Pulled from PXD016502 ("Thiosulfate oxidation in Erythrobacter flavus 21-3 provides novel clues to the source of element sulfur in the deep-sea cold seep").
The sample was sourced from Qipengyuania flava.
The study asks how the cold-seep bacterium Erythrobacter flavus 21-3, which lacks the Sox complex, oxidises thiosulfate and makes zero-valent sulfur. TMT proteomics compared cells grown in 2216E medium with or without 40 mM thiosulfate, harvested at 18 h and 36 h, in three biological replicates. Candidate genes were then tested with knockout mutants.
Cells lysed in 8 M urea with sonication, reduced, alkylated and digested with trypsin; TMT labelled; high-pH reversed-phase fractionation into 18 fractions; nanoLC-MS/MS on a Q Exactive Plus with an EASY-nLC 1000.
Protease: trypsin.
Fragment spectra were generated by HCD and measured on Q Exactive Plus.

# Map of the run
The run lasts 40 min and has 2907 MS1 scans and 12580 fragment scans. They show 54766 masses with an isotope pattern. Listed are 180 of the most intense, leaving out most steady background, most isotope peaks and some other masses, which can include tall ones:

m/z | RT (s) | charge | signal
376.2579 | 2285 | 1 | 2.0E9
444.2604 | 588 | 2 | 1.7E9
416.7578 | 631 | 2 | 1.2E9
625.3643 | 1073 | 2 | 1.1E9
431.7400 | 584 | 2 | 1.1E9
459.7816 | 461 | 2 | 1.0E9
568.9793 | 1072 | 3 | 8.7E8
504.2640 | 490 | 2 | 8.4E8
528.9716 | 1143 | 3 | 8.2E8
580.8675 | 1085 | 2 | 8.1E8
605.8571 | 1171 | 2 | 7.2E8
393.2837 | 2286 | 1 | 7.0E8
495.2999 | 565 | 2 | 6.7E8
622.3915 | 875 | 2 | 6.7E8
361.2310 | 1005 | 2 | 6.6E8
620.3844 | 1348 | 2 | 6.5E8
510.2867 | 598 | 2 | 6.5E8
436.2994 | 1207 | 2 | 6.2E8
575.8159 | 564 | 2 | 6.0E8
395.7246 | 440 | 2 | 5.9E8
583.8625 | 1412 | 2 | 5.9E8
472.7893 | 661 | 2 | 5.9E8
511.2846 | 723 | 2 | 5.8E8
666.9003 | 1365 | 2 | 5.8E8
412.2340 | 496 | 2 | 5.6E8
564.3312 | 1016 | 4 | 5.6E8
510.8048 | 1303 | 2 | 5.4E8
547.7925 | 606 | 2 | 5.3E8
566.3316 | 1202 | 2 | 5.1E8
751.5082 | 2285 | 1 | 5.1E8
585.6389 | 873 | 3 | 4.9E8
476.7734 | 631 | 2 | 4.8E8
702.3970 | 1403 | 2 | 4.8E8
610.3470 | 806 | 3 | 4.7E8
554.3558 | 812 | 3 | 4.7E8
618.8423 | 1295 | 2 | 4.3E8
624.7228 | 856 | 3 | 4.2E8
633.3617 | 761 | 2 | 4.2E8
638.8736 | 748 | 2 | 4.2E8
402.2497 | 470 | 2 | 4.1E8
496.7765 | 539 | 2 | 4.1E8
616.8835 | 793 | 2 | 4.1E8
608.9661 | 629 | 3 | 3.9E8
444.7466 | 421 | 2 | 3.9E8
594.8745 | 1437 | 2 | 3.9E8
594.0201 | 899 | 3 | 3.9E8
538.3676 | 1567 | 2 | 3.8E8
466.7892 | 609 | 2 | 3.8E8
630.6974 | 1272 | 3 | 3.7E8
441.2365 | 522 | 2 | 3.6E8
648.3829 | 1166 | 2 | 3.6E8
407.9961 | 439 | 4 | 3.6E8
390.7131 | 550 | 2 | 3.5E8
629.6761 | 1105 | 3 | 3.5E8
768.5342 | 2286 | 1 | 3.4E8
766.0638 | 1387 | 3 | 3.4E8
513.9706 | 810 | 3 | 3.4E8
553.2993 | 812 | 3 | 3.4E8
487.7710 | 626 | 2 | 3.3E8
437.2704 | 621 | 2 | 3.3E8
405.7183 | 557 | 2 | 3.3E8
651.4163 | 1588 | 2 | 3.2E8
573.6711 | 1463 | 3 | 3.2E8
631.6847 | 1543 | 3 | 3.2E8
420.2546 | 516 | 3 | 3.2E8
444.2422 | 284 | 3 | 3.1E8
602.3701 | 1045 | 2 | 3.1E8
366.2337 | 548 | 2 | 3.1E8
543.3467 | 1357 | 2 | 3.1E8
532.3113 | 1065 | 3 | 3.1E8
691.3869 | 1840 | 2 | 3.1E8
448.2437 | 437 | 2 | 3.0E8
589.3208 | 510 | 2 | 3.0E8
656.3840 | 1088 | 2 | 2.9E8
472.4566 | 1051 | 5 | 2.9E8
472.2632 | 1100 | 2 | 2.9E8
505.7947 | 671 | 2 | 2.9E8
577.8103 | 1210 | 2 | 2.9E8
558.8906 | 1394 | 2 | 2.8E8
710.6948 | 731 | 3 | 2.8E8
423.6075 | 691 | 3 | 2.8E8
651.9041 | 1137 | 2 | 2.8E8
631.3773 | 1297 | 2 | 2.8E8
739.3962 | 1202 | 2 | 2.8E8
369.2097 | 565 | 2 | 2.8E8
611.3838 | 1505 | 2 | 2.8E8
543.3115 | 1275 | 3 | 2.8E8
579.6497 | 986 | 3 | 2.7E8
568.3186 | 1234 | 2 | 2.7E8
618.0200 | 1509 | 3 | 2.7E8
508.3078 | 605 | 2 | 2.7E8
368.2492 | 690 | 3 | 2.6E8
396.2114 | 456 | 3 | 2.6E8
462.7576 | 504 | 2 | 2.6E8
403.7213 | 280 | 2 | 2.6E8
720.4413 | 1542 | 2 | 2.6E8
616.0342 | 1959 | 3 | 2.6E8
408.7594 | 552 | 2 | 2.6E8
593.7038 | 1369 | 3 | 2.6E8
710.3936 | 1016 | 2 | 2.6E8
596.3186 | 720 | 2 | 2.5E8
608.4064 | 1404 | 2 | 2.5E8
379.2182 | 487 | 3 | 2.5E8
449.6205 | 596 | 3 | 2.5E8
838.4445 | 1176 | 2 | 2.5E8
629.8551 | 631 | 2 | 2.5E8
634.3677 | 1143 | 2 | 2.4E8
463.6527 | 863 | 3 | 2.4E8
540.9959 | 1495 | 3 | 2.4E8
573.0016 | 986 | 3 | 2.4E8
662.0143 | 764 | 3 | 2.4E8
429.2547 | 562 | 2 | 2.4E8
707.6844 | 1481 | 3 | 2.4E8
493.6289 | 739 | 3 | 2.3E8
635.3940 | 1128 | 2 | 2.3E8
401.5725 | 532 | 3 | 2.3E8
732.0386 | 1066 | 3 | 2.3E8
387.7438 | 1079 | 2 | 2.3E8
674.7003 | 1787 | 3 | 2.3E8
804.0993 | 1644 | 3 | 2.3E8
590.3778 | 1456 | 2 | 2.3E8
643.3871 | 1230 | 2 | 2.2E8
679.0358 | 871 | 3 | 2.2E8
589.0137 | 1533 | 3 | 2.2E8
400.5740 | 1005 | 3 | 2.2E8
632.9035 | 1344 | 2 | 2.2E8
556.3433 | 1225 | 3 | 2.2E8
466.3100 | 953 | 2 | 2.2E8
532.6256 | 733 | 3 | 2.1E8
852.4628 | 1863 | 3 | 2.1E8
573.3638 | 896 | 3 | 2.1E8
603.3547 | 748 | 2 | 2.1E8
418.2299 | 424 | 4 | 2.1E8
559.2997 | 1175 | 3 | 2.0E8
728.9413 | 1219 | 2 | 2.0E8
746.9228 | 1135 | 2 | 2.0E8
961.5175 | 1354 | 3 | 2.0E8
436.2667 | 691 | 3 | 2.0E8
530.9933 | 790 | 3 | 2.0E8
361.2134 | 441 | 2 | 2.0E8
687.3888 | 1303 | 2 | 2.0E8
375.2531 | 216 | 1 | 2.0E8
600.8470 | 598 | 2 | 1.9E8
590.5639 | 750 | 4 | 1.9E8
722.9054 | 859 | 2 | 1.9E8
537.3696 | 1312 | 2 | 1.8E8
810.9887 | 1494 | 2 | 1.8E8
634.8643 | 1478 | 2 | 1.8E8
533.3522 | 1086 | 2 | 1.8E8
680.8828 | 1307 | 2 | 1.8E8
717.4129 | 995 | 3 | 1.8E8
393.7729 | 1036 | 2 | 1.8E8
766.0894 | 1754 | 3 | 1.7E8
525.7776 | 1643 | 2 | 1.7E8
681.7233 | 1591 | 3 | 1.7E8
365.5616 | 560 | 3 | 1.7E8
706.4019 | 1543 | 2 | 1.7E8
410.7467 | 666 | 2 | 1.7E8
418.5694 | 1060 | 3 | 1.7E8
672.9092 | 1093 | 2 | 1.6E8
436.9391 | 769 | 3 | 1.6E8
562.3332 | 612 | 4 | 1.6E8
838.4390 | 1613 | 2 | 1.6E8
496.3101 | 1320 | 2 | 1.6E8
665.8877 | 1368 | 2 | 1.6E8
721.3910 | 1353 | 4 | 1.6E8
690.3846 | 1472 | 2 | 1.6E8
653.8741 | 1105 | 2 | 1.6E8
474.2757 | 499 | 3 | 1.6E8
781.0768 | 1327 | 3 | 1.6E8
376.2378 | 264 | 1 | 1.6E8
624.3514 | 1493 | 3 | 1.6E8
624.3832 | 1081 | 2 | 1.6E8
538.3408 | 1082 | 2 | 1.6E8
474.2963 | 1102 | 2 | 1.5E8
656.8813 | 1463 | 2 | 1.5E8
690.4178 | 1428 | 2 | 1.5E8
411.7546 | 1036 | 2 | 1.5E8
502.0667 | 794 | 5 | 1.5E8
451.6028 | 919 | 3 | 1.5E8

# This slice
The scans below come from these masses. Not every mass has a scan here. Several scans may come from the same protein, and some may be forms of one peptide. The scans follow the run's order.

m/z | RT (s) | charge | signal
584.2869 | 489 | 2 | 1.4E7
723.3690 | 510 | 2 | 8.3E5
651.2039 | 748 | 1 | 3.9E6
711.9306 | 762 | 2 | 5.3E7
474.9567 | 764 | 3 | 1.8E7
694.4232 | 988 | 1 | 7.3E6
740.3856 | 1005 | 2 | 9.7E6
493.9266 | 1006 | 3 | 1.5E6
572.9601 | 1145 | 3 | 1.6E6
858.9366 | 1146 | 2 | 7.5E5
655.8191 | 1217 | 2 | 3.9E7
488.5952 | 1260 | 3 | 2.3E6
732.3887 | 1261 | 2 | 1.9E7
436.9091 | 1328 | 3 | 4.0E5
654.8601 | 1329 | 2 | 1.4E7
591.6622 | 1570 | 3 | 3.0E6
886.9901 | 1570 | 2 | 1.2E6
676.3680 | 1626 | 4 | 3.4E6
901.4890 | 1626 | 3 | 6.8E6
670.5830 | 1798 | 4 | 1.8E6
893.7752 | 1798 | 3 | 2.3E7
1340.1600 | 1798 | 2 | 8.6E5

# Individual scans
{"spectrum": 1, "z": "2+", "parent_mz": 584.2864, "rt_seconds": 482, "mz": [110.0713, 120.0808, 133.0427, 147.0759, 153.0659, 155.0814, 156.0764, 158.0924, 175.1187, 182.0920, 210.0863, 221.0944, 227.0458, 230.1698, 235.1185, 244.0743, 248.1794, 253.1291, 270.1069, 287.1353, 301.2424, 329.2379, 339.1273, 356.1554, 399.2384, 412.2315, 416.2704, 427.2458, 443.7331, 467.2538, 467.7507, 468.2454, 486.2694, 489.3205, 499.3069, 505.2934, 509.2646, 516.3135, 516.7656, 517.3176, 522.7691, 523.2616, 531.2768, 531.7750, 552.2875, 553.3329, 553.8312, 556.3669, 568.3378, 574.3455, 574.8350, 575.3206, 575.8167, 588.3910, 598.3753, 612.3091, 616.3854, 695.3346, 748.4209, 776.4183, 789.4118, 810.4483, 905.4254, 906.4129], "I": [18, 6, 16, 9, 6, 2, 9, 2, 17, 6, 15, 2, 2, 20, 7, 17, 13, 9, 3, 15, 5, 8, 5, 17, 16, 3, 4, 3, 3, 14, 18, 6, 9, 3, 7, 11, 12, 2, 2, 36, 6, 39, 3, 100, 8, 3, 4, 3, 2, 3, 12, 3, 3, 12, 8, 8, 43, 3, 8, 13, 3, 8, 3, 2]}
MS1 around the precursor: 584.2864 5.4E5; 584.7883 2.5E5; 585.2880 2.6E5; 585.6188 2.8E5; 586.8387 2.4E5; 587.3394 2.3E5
Ions assigned: nothing assigned
Possible identities: no reliable match

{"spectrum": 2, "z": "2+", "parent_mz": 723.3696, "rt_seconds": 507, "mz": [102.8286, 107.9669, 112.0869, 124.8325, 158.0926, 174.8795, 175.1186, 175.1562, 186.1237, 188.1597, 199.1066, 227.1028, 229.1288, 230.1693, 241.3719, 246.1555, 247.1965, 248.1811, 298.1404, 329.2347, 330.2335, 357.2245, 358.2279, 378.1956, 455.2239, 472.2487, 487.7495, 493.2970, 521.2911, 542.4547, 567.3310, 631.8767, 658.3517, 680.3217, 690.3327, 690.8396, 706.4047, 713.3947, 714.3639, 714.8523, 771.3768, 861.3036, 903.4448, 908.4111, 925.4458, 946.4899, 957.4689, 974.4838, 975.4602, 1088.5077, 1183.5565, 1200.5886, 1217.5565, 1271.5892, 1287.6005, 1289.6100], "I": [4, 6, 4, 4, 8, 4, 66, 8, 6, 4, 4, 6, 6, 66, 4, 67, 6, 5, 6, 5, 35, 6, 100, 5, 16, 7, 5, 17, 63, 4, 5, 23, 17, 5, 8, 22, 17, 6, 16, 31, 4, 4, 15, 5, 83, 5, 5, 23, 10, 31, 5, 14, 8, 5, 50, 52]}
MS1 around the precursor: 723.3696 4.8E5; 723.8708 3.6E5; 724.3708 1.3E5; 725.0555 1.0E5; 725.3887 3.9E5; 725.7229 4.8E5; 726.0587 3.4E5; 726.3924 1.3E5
Ions assigned:
  112.09 R-NH3 immonium
  158.09 y1-NH3
  175.12 y1
  199.11 PE-CO internal
  227.10 PE internal
  229.13 y2-NH3
  230.17 tag ion
  246.16 y2
  298.14 APE internal
  330.23 a1
  358.23 b1
  455.22 y4-NH3
  472.25 y4
  493.30 a2
  521.29 b2
  714.85 parent-NH3^2+
  903.44 b6
  908.41 y9-NH3
  925.45 y9
  946.49 a7
  957.47 b7-NH3
  974.48 b7
  1088.51 y10
  1183.56 b9-NH3
  1200.59 b9
Possible identities:
1) (+229.16)-QYPNGNAPEAR [confident, 99%]
From: DsbA family protein (D0Y83_01450, A0A5P6N7U3, Qipengyuania flava)

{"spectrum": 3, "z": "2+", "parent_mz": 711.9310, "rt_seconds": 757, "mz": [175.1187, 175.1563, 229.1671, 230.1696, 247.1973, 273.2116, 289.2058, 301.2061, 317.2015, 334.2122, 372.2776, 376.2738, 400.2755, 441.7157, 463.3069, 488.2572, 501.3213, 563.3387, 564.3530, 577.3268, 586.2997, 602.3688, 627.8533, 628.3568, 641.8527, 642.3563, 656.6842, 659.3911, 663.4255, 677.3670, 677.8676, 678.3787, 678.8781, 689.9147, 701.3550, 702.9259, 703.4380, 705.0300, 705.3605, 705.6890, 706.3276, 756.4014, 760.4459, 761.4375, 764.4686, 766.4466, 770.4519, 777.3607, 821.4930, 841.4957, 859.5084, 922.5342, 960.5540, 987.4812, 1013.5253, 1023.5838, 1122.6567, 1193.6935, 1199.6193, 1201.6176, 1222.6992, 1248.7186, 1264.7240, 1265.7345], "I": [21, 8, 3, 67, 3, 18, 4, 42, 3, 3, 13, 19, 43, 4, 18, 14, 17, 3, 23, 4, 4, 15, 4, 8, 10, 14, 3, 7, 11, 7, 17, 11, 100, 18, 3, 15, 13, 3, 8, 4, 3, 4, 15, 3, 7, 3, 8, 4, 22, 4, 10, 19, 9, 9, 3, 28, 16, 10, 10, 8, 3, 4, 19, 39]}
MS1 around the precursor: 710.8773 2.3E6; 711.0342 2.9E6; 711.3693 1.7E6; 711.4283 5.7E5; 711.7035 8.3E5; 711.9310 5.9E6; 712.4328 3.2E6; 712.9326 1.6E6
Ions assigned:
  230.17 tag ion
  273.21 a1
  301.21 b1
  372.28 a2
  376.27 y1
  400.28 b2
  463.31 y2
  501.32 b3
  564.35 y3
  602.37 b4
  659.39 b5
  663.43 y4
  702.93 parent-H2O^2+
  760.45 b6
  764.47 y5
  821.49 y6
  841.50 b7-H2O
  859.51 b7
  922.53 y7
  960.55 b8
  1023.58 y8
  1122.66 y9
Possible identities:
1) (+229.16)-AVTTGTVTSK(+229.16) [confident, 99%]
From: Hemolysin secretion protein D (EKJ_03040, A0A3T1CER8, Qipengyuania flava)

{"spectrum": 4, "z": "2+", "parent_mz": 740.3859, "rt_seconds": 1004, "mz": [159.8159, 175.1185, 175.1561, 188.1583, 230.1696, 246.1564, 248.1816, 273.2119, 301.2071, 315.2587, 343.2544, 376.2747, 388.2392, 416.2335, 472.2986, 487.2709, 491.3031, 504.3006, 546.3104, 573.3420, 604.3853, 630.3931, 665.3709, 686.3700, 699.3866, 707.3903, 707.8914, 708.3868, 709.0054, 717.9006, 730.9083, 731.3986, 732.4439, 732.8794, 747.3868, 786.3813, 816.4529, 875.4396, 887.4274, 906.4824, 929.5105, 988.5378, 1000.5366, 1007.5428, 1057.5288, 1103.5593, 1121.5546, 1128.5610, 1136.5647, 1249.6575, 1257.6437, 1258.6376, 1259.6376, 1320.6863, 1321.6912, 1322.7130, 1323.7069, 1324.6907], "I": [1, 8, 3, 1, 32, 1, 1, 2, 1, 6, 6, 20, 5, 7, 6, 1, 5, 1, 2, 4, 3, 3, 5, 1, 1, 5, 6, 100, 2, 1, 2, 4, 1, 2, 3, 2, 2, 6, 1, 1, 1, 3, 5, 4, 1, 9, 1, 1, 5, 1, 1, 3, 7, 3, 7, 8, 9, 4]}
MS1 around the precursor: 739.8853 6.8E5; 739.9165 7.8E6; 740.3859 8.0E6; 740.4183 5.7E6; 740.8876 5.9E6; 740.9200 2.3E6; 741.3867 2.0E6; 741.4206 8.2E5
Ions assigned:
  175.12 y1
  230.17 tag ion
  273.21 a1
  301.21 b1
  388.24 a2
  416.23 b2
  487.27 b3
  630.39 y6
  708.39 parent-CH4SO^2+
  786.38 b6-CH4SO
  887.43 b7-CH4SO
  929.51 y9-CH4SO
  1000.54 y10-CH4SO
  1057.53 b9-CH4SO
Possible identities:
1) (+229.16)-ADASM(+15.99)ETLGALR [probable, 90%]
From: Acetyl-CoA C-acyltransferase (D0Y83_04115, A0A5P6N9D9, Qipengyuania flava)

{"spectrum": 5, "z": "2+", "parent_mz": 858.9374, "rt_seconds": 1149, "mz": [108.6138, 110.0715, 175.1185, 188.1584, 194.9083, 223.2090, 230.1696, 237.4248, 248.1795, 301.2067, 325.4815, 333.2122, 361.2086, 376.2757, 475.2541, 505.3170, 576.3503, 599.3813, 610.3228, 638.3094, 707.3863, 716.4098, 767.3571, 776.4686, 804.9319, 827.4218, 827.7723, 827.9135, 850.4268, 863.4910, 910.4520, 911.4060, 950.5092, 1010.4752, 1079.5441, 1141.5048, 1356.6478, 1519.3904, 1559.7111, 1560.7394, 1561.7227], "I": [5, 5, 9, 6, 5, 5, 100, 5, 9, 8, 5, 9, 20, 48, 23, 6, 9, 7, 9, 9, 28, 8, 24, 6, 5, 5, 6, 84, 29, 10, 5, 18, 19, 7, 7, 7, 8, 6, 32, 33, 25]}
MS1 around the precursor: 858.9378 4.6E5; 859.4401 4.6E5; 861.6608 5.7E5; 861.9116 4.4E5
Ions assigned:
  230.17 tag ion
  333.21 a1
  361.21 b1
  376.28 y1
  475.25 b2
  505.32 y2
  576.35 y3
  610.32 a3
  638.31 b3
  707.39 y4
  767.36 b4
  850.43 parent-NH3^2+
  863.49 y6
  911.41 b6
  950.51 y7
  1010.48 b7
  1079.54 y8
  1141.50 b8
  1356.65 y10
Possible identities:
1) (+229.16)-MNYESGVMAEK(+229.16) [confident, 99%]
From: Hemolysin secretion protein D (EKJ_03040, A0A3T1CER8, Qipengyuania flava)

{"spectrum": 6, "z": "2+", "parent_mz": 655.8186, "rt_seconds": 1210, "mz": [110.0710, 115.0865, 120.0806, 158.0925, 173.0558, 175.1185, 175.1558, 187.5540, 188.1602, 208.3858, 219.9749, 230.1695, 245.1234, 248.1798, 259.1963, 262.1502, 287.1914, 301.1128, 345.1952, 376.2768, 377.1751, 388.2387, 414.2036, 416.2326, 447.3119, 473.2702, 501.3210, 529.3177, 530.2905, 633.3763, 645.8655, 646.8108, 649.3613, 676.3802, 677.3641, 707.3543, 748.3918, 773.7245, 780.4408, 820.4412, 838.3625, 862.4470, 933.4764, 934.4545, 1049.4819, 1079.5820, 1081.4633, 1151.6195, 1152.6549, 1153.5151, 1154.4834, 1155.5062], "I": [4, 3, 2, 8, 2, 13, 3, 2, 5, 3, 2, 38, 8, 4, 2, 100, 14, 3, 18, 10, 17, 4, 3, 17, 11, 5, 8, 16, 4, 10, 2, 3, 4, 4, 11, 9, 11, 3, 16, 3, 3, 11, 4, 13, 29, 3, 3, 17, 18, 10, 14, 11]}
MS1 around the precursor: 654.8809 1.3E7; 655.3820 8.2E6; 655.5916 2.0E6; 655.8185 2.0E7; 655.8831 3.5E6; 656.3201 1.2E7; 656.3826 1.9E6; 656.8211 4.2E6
Ions assigned:
  120.08 F immonium
  158.09 y1-NH3
  175.12 y1
  230.17 tag ion
  245.12 y2-NH3
  259.20 a1
  262.15 y2
  287.19 b1
  377.18 y3
  473.27 b2
  530.29 b3
  646.81 parent-H2O^2+
  649.36 a4
  677.36 b4
  748.39 b5
  838.36 y8
  934.45 b7
  1049.48 b8
Possible identities:
1) (+229.16)-GWGFAADDSR [confident, 99%]
From: Acetyl-CoA C-acyltransferase (D0Y83_04115, A0A5P6N9D9, Qipengyuania flava)

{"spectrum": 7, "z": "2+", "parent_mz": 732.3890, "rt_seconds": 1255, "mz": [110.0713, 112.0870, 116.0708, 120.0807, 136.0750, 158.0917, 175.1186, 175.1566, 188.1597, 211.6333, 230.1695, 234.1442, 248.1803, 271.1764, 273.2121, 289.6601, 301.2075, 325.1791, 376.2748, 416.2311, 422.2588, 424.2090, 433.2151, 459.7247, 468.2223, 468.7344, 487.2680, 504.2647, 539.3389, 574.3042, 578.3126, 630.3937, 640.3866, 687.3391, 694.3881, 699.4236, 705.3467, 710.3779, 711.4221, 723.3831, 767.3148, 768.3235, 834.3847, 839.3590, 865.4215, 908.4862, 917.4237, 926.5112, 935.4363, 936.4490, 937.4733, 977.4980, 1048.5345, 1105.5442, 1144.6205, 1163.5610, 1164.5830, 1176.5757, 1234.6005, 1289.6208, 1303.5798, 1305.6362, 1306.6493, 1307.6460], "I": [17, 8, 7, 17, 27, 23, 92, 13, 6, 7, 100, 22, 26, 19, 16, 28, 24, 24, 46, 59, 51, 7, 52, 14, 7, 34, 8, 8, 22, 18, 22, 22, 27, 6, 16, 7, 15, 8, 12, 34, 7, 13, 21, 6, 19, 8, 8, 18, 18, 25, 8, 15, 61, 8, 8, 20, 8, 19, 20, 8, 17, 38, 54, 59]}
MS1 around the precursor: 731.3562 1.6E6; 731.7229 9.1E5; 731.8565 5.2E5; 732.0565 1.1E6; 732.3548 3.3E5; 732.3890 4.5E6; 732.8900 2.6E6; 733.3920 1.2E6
Compared with scan 4, the neutral mass is about 15.99 Da lighter. The peaks in common include that scan's b1, b2, b3, y1 and y6.
Ions assigned:
  112.09 R-NH3 immonium
  158.09 y1-NH3
  175.12 y1
  230.17 tag ion
  271.18 y2-NH3
  273.21 a1
  301.21 b1
  416.23 b2
  487.27 b3
  574.30 b4
  630.39 y6
  687.34 b5-H2O
  705.35 b5
  723.38 parent-H2O^2+
  834.38 b6
  917.42 b7-H2O
  935.44 b7
  977.50 y9
  1048.53 b8
  1105.54 b9
  1163.56 y11
  1176.58 b10
Possible identities:
1) (+229.16)-ADASMETLGALR [confident, 99%]
From: Acetyl-CoA C-acyltransferase (D0Y83_04115, A0A5P6N9D9, Qipengyuania flava)

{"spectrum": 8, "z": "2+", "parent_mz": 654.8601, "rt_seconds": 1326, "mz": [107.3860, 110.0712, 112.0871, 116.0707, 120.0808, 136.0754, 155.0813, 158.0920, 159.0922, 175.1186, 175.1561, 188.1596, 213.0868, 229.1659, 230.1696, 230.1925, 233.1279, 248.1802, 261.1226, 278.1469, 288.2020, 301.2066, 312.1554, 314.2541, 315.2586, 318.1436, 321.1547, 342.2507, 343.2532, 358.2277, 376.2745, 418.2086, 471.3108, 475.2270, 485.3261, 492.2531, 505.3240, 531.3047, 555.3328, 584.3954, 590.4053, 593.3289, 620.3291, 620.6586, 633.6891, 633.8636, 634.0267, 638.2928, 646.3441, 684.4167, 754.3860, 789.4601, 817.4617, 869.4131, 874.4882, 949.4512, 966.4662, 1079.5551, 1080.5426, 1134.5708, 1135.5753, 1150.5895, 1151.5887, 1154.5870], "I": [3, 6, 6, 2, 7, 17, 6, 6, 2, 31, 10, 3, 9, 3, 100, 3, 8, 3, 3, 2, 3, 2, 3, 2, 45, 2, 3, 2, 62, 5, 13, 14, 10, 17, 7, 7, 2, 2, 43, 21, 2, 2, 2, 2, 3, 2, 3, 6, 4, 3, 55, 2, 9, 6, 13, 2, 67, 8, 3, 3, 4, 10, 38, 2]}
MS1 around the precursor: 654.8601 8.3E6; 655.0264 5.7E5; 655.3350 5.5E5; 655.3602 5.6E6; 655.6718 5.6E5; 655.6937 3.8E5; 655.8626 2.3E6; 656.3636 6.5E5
Ions assigned:
  112.09 R-NH3 immonium
  136.08 Y immonium
  155.08 GP internal
  158.09 y1-NH3
  175.12 y1
  213.09 PD internal
  230.17 tag ion
  233.13 PY-CO internal
  261.12 PY internal
  312.16 PDV internal
  315.26 a1
  318.14 YGP internal
  321.15 y2-NH3
  343.25 b1
  418.21 y3-NH3
  475.23 y4-NH3
  492.25 y4
  555.33 b3
  638.29 y5-NH3
  646.34 parent-NH3^2+
  754.39 y6
  817.46 b5
  869.41 y7
  874.49 b6
  966.47 y8
Possible identities:
1) (+229.16)-LPDVYGPYR [confident, 99%]
From: Uncharacterized protein (D0Y83_08240, A0A5P6NF97, Qipengyuania flava)

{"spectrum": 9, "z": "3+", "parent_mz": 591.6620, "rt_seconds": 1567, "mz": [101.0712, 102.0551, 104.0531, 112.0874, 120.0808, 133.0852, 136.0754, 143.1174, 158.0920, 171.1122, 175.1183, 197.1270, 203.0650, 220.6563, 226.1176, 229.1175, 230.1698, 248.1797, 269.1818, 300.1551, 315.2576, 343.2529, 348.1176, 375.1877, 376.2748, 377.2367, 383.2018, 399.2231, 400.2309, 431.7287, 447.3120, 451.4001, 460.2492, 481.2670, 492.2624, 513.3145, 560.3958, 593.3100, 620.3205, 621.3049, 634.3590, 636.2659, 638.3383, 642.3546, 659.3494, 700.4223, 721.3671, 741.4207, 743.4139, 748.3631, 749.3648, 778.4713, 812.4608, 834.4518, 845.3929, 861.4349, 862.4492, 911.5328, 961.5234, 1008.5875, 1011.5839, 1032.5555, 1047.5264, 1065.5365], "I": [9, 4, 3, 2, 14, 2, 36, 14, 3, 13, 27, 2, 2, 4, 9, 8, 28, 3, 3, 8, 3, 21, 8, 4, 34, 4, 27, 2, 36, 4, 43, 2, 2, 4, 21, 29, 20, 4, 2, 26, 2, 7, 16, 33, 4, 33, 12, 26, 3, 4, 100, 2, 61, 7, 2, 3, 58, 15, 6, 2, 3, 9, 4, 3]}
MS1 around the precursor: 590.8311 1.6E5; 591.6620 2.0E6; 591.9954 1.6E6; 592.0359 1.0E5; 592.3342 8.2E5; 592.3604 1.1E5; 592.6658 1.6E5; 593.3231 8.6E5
Ions assigned:
  101.07 Q immonium
  102.06 E immonium
  112.09 R-NH3 immonium
  120.08 F immonium
  143.12 VA-CO internal
  158.09 y1-NH3
  171.11 VA internal
  175.12 y1
  226.12 PQ internal
  229.12 VE internal
  230.17 tag ion
  300.16 AVE internal
  377.24 b1
  383.20 y3-NH3
  399.22 VAVE internal
  400.23 y3
  492.26 b2
  513.31 y4
  593.31 a3
  621.30 b3
  642.35 y5
  721.37 a4
  741.42 y6
  749.36 b4
  812.46 y7
  834.45 a5
  862.45 b5
  911.53 y8
  961.52 b6
  1032.56 b7
Possible identities:
1) (+229.16)-FDEQLVAVEIPQR [confident, 99%]
From: Acetyl-CoA C-acyltransferase (D0Y83_04115, A0A5P6N9D9, Qipengyuania flava)

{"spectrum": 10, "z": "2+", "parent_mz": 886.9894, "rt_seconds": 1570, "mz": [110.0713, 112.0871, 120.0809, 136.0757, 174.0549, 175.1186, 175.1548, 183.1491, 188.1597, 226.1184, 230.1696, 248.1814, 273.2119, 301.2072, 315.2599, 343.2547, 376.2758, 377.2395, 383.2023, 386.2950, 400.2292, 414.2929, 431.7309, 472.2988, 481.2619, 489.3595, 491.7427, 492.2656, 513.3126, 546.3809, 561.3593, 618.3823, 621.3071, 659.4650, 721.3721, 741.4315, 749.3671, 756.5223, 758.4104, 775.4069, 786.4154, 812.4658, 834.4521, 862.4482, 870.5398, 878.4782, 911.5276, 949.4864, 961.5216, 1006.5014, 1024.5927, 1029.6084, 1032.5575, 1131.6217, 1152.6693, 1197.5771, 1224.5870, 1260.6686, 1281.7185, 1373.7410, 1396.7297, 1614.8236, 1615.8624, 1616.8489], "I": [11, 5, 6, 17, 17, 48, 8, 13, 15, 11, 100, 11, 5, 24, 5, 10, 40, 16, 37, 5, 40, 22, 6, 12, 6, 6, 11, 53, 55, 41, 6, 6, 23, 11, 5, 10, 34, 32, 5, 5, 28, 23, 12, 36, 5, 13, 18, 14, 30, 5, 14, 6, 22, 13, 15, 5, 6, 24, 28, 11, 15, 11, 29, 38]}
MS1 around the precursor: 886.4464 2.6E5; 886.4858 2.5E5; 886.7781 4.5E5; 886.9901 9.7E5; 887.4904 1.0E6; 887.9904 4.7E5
The same neutral mass as scan 9, in a different charge state and at about the same time. Recurring here: scan 9's b6, b7, y1, y3, y4, y6, y7 and y8.
Ions assigned:
  112.09 R-NH3 immonium
  120.08 F immonium
  175.12 y1
  226.12 PQ internal
  230.17 tag ion
  377.24 b1
  383.20 y3-NH3
  400.23 y3
  492.27 b2
  513.31 y4
  621.31 b3
  721.37 a4
  741.43 y6
  749.37 b4
  812.47 y7
  834.45 a5
  862.45 b5
  878.48 parent-NH3^2+
  911.53 y8
  961.52 b6
  1032.56 b7
  1131.62 b8
  1152.67 y10
  1260.67 b9
  1281.72 y11
  1373.74 b10
  1396.73 y12
Possible identities:
1) (+229.16)-FDEQLVAVEIPQR [confident, 99%]
From: Acetyl-CoA C-acyltransferase (D0Y83_04115, A0A5P6N9D9, Qipengyuania flava)

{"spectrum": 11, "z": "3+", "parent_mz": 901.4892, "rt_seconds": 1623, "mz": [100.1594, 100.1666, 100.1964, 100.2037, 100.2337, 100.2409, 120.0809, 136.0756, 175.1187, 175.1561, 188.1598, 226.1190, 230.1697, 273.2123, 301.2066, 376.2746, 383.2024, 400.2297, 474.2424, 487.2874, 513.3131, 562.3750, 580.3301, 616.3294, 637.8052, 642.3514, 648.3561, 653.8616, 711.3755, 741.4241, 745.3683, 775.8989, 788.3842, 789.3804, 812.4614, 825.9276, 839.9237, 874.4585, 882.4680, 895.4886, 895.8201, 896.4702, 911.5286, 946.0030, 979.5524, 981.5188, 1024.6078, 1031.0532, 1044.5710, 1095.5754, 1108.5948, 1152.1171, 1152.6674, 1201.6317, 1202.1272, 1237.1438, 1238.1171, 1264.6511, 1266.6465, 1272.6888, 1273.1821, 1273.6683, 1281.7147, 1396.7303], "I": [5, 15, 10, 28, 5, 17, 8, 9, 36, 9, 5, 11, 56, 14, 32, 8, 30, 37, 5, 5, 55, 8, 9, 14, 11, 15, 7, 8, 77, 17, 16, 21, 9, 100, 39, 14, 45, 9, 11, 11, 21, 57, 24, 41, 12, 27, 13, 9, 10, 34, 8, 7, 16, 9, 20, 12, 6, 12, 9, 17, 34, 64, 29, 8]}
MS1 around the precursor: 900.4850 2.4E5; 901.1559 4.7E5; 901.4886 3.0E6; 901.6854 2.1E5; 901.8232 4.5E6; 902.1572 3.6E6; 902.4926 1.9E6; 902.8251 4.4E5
Against scan 10, this peptide measures about 929.48 Da heavier. Recurring here: scan 10's y3, y4, y6, y7, y8, y10, y11 and y12.
Ions assigned:
  120.08 F immonium
  175.12 y1
  226.12 PQ internal
  230.17 tag ion
  273.21 a1
  301.21 b1
  383.20 y3-NH3
  400.23 y3
  487.29 b2
  513.31 y4
  580.33 b6^2+
  616.33 b3
  642.35 y5
  653.86 b7^2+
  711.38 b8^2+
  741.42 y6
  745.37 b4
  775.90 b9^2+
  812.46 y7
  839.92 b10^2+
  895.49 parent-H2O^3+
  895.82 parent-NH3^3+
  896.47 b11^2+
  911.53 y8
  946.00 b12^2+
  979.55 y15^2+
  981.52 b13^2+
  1024.61 y9
  1031.05 b14^2+
  1095.58 b15^2+
  1108.59 y17^2+
  1152.12 b16^2+
  1152.67 y10
  1201.63 y18^2+
  1202.13 y18^2+ isotope
  1281.71 y11
  1396.73 y12
Possible identities:
1) (+229.16)-AWEEGK(+229.16)FDEQLVAVEIPQR [confident, 99%]
From: Acetyl-CoA C-acyltransferase (D0Y83_04115, A0A5P6N9D9, Qipengyuania flava)

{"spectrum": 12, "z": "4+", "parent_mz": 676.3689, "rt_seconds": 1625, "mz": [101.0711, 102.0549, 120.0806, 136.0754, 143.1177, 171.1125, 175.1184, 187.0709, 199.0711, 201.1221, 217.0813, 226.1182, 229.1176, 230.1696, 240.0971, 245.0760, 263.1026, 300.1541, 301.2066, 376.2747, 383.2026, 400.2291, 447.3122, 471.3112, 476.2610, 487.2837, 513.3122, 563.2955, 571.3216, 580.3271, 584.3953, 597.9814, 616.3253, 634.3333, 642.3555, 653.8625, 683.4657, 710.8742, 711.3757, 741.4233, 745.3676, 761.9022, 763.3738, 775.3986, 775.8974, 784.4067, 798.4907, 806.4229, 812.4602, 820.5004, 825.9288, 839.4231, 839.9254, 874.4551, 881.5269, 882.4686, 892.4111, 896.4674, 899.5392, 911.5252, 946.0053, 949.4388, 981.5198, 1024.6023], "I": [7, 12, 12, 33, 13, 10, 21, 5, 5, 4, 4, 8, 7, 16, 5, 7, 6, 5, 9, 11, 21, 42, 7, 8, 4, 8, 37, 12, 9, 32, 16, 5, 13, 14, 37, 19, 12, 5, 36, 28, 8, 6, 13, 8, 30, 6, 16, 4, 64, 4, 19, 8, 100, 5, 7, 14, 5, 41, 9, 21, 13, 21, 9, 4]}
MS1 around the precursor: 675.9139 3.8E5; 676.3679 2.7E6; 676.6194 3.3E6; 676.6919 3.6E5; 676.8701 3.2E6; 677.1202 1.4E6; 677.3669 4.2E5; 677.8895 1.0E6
The same neutral mass as scan 11, in a different charge state and at about the same time. The peaks in common include scan 11's b13^2+, y1, y3, y4, y5, y6, y7 and y8.
Ions assigned:
  101.07 Q immonium
  102.05 E immonium
  120.08 F immonium
  143.12 VA-CO internal
  171.11 VA internal
  175.12 y1
  187.07 EG internal
  201.12 VE-CO internal
  217.08 DE-CO internal
  226.12 PQ internal
  229.12 VE internal
  230.17 tag ion
  245.08 DE internal
  263.10 FD internal
  300.15 AVE internal
  301.21 b1
  383.20 y3-NH3
  400.23 y3
  487.28 b2
  513.31 y4
  571.32 b6-H2O^2+
  580.33 b6^2+
  616.33 b3
  642.36 y5
  653.86 b7^2+
  711.38 b8^2+
  741.42 y6
  745.37 b4
  775.90 b9^2+
  812.46 y7
  839.93 b10^2+
  896.47 b11^2+
  911.53 y8
  946.01 b12^2+
  981.52 b13^2+
Possible identities:
1) (+229.16)-AWEEGK(+229.16)FDEQLVAVEIPQR [confident, 99%]
From: Acetyl-CoA C-acyltransferase (D0Y83_04115, A0A5P6N9D9, Qipengyuania flava)

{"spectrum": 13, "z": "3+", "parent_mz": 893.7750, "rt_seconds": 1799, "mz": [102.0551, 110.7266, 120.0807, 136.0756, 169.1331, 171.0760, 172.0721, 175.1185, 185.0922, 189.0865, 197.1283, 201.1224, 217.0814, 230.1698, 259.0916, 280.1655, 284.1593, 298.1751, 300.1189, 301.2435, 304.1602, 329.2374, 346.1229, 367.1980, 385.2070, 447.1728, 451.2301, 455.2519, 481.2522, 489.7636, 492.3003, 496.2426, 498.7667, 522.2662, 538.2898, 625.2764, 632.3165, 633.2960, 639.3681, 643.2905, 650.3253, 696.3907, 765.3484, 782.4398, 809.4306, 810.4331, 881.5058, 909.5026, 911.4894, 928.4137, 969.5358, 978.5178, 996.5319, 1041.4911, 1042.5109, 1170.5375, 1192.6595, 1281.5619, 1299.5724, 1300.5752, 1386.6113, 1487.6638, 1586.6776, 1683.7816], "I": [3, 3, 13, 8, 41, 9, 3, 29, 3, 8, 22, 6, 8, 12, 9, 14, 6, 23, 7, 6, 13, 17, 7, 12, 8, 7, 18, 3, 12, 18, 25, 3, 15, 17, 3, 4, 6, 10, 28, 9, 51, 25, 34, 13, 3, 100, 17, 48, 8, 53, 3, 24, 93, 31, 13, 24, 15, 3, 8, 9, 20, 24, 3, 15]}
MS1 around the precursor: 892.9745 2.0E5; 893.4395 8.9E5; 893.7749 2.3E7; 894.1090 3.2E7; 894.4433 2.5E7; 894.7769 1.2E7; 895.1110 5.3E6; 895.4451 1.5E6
Ions assigned:
  102.06 E immonium
  120.08 F immonium
  136.08 Y immonium
  169.13 PV-CO internal
  171.08 TS-H2O internal
  172.07 GN internal
  175.12 y1
  185.09 SP internal
  189.09 TS internal
  197.13 PV internal
  201.12 VT internal
  217.08 SE internal
  230.17 tag ion
  259.09 EE internal
  280.17 PVT-H2O internal
  284.16 VSP internal
  298.18 PVT internal
  301.24 a1
  304.16 y2
  329.24 b1
  346.12 SEE internal
  385.21 SPVT internal
  447.17 TSEE internal
  451.23 y3
  492.30 b2
  522.27 y4
  632.32 y5-H2O
  633.30 y5-NH3
  639.37 b3
  643.29 PVTSEE internal
  650.33 y5
  696.39 b4
  765.35 y6
  782.44 a5
  810.43 b5
  881.51 a6
  909.50 b6
  928.41 y7
  978.52 b7-H2O
  996.53 b7
  1041.49 y8
  1170.54 y9
  1192.66 b9
  1281.56 y10-H2O
  1299.57 y10
  1300.58 y10 isotope
  1386.61 y11
  1487.66 y12
  1683.78 y14
Possible identities:
1) (+229.16)-VYFGNVSPVTSEELYDQAFER [confident, 99%]
From: Biopolymer transporter ExbD (exbD1, A0A3T1CEK7, Qipengyuania flava)

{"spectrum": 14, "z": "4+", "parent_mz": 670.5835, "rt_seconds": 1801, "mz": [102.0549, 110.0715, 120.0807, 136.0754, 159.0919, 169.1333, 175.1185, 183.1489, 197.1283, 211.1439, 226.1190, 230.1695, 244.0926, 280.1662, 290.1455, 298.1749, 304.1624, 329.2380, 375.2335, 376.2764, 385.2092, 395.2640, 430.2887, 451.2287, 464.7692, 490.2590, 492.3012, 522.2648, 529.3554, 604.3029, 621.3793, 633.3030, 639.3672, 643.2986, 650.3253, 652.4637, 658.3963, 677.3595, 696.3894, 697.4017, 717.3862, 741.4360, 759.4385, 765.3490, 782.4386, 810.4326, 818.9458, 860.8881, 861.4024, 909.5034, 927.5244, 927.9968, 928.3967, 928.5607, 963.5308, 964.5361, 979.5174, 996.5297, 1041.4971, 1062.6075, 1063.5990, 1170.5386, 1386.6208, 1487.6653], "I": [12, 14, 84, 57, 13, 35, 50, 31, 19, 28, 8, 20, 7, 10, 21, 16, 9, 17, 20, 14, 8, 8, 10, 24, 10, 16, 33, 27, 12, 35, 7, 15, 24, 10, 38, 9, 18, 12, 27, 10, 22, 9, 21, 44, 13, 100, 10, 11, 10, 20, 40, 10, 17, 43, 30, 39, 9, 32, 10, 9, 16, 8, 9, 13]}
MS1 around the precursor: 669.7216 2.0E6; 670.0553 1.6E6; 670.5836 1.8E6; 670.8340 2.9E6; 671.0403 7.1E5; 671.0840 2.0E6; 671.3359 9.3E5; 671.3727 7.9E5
The same neutral mass as scan 13, at another charge and at about the same time. Recurring here: scan 13's y3, y4, y5, y6, y8, y9, y11 and y12.
Ions assigned:
  102.05 E immonium
  120.08 F immonium
  136.08 Y immonium
  169.13 PV-CO internal
  175.12 y1
  197.13 PV internal
  226.12 y3^2+
  230.17 tag ion
  244.09 DQ internal
  280.17 PVT-H2O internal
  298.17 PVT internal
  304.16 y2
  329.24 b1
  385.21 SPVT internal
  451.23 y3
  492.30 b2
  522.26 y4
  633.30 y5-NH3
  639.37 b3
  650.33 y5
  696.39 b4
  765.35 y6
  782.44 a5
  810.43 b5
  909.50 b6
  979.52 b7-NH3
  996.53 b7
  1041.50 y8
  1170.54 y9
  1386.62 y11
  1487.67 y12
Possible identities:
1) (+229.16)-VYFGNVSPVTSEELYDQAFER [confident, 99%]
From: Biopolymer transporter ExbD (exbD1, A0A3T1CEK7, Qipengyuania flava)

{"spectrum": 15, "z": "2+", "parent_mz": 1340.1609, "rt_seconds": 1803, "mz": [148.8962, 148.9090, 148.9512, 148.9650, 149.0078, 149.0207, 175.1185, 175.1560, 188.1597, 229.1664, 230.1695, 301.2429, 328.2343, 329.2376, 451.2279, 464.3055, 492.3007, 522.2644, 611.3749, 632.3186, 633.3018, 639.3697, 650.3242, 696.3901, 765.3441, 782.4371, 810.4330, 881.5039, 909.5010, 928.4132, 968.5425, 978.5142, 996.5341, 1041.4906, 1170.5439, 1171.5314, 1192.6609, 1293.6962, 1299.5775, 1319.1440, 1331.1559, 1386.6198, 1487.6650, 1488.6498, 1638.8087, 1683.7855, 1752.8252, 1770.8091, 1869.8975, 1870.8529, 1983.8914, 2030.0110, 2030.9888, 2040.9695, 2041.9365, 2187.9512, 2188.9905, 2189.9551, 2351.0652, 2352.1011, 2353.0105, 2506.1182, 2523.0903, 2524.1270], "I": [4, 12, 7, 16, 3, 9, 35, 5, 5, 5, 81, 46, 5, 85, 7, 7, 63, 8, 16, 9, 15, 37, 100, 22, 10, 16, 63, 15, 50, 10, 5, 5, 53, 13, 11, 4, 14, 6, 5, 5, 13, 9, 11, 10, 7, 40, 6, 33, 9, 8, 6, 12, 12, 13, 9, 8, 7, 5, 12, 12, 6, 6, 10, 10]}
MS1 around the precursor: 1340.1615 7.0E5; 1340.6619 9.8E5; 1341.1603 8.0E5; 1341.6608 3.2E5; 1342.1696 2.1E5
Same neutral mass as scan 14, at another charge and at about the same time. The peaks in common include that scan's y3, y4, y5, y6, y8, y9, y11 and y12.
Ions assigned:
  175.12 y1
  230.17 tag ion
  301.24 a1
  329.24 b1
  451.23 y3
  464.31 a2
  492.30 b2
  522.26 y4
  611.37 a3
  632.32 y5-H2O
  633.30 y5-NH3
  639.37 b3
  650.32 y5
  696.39 b4
  765.34 y6
  782.44 a5
  810.43 b5
  881.50 a6
  909.50 b6
  928.41 y7
  968.54 a7
  978.51 b7-H2O
  996.53 b7
  1041.49 y8
  1170.54 y9
  1192.66 b9
  1293.70 b10
  1299.58 y10
  1331.16 parent-H2O^2+
  1386.62 y11
  1487.67 y12
  1638.81 b13
  1683.79 y14
  1752.83 y15-H2O
  1770.81 y15
  1869.90 y16
  2030.01 b16
  2040.97 y18
  2351.07 y20
Possible identities:
1) (+229.16)-VYFGNVSPVTSEELYDQAFER [confident, 99%]
From: Biopolymer transporter ExbD (exbD1, A0A3T1CEK7, Qipengyuania flava)

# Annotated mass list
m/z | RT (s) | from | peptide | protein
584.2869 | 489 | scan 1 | unlabelled | -
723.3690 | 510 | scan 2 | (+229.16)-QYPNGNAPEAR | DsbA family protein (A0A5P6N7U3)
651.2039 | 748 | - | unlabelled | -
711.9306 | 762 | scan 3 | (+229.16)-AVTTGTVTSK(+229.16) | Hemolysin secretion protein D (A0A3T1CER8)
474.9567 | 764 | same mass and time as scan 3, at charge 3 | (+229.16)-AVTTGTVTSK(+229.16) | Hemolysin secretion protein D (A0A3T1CER8)
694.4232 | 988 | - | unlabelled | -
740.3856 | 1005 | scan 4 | (+229.16)-ADASM(+15.99)ETLGALR | Acetyl-CoA C-acyltransferase (A0A5P6N9D9)
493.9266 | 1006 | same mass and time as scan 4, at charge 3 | (+229.16)-ADASM(+15.99)ETLGALR | Acetyl-CoA C-acyltransferase (A0A5P6N9D9)
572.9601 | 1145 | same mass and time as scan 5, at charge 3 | (+229.16)-MNYESGVMAEK(+229.16) | Hemolysin secretion protein D (A0A3T1CER8)
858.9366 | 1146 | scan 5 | (+229.16)-MNYESGVMAEK(+229.16) | Hemolysin secretion protein D (A0A3T1CER8)
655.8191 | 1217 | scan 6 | (+229.16)-GWGFAADDSR | Acetyl-CoA C-acyltransferase (A0A5P6N9D9)
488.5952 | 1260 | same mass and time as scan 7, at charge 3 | (+229.16)-ADASMETLGALR | Acetyl-CoA C-acyltransferase (A0A5P6N9D9)
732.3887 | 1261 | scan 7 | (+229.16)-ADASMETLGALR | Acetyl-CoA C-acyltransferase (A0A5P6N9D9)
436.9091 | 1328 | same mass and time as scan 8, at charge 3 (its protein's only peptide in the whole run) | (+229.16)-LPDVYGPYR | Uncharacterized protein (A0A5P6NF97) (rests on one peptide)
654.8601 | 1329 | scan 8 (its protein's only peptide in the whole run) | (+229.16)-LPDVYGPYR | Uncharacterized protein (A0A5P6NF97) (rests on one peptide)
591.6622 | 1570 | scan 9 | (+229.16)-FDEQLVAVEIPQR | Acetyl-CoA C-acyltransferase (A0A5P6N9D9)
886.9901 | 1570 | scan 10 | (+229.16)-FDEQLVAVEIPQR | Acetyl-CoA C-acyltransferase (A0A5P6N9D9)
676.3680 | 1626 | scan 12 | (+229.16)-AWEEGK(+229.16)FDEQLVAVEIPQR | Acetyl-CoA C-acyltransferase (A0A5P6N9D9)
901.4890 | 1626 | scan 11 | (+229.16)-AWEEGK(+229.16)FDEQLVAVEIPQR | Acetyl-CoA C-acyltransferase (A0A5P6N9D9)
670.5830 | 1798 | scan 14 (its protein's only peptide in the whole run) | (+229.16)-VYFGNVSPVTSEELYDQAFER | exbD1 (rests on one peptide)
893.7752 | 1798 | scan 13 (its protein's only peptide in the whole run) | (+229.16)-VYFGNVSPVTSEELYDQAFER | exbD1 (rests on one peptide)
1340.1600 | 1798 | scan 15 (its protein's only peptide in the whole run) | (+229.16)-VYFGNVSPVTSEELYDQAFER | exbD1 (rests on one peptide)

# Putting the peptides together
- Scans 3 and 5: 2 peptides of Hemolysin secretion protein D (EKJ_03040, A0A3T1CER8, Qipengyuania flava). These scans cover residues 1-11 and 355-364 of its 400 residues.
- Scans 4, 6, 7, 9, 10, 11 and 12: 4 peptides of Acetyl-CoA C-acyltransferase (D0Y83_04115, A0A5P6N9D9, Qipengyuania flava). These scans cover residues 197-215, 230-241 and 341-350 of its 410 residues.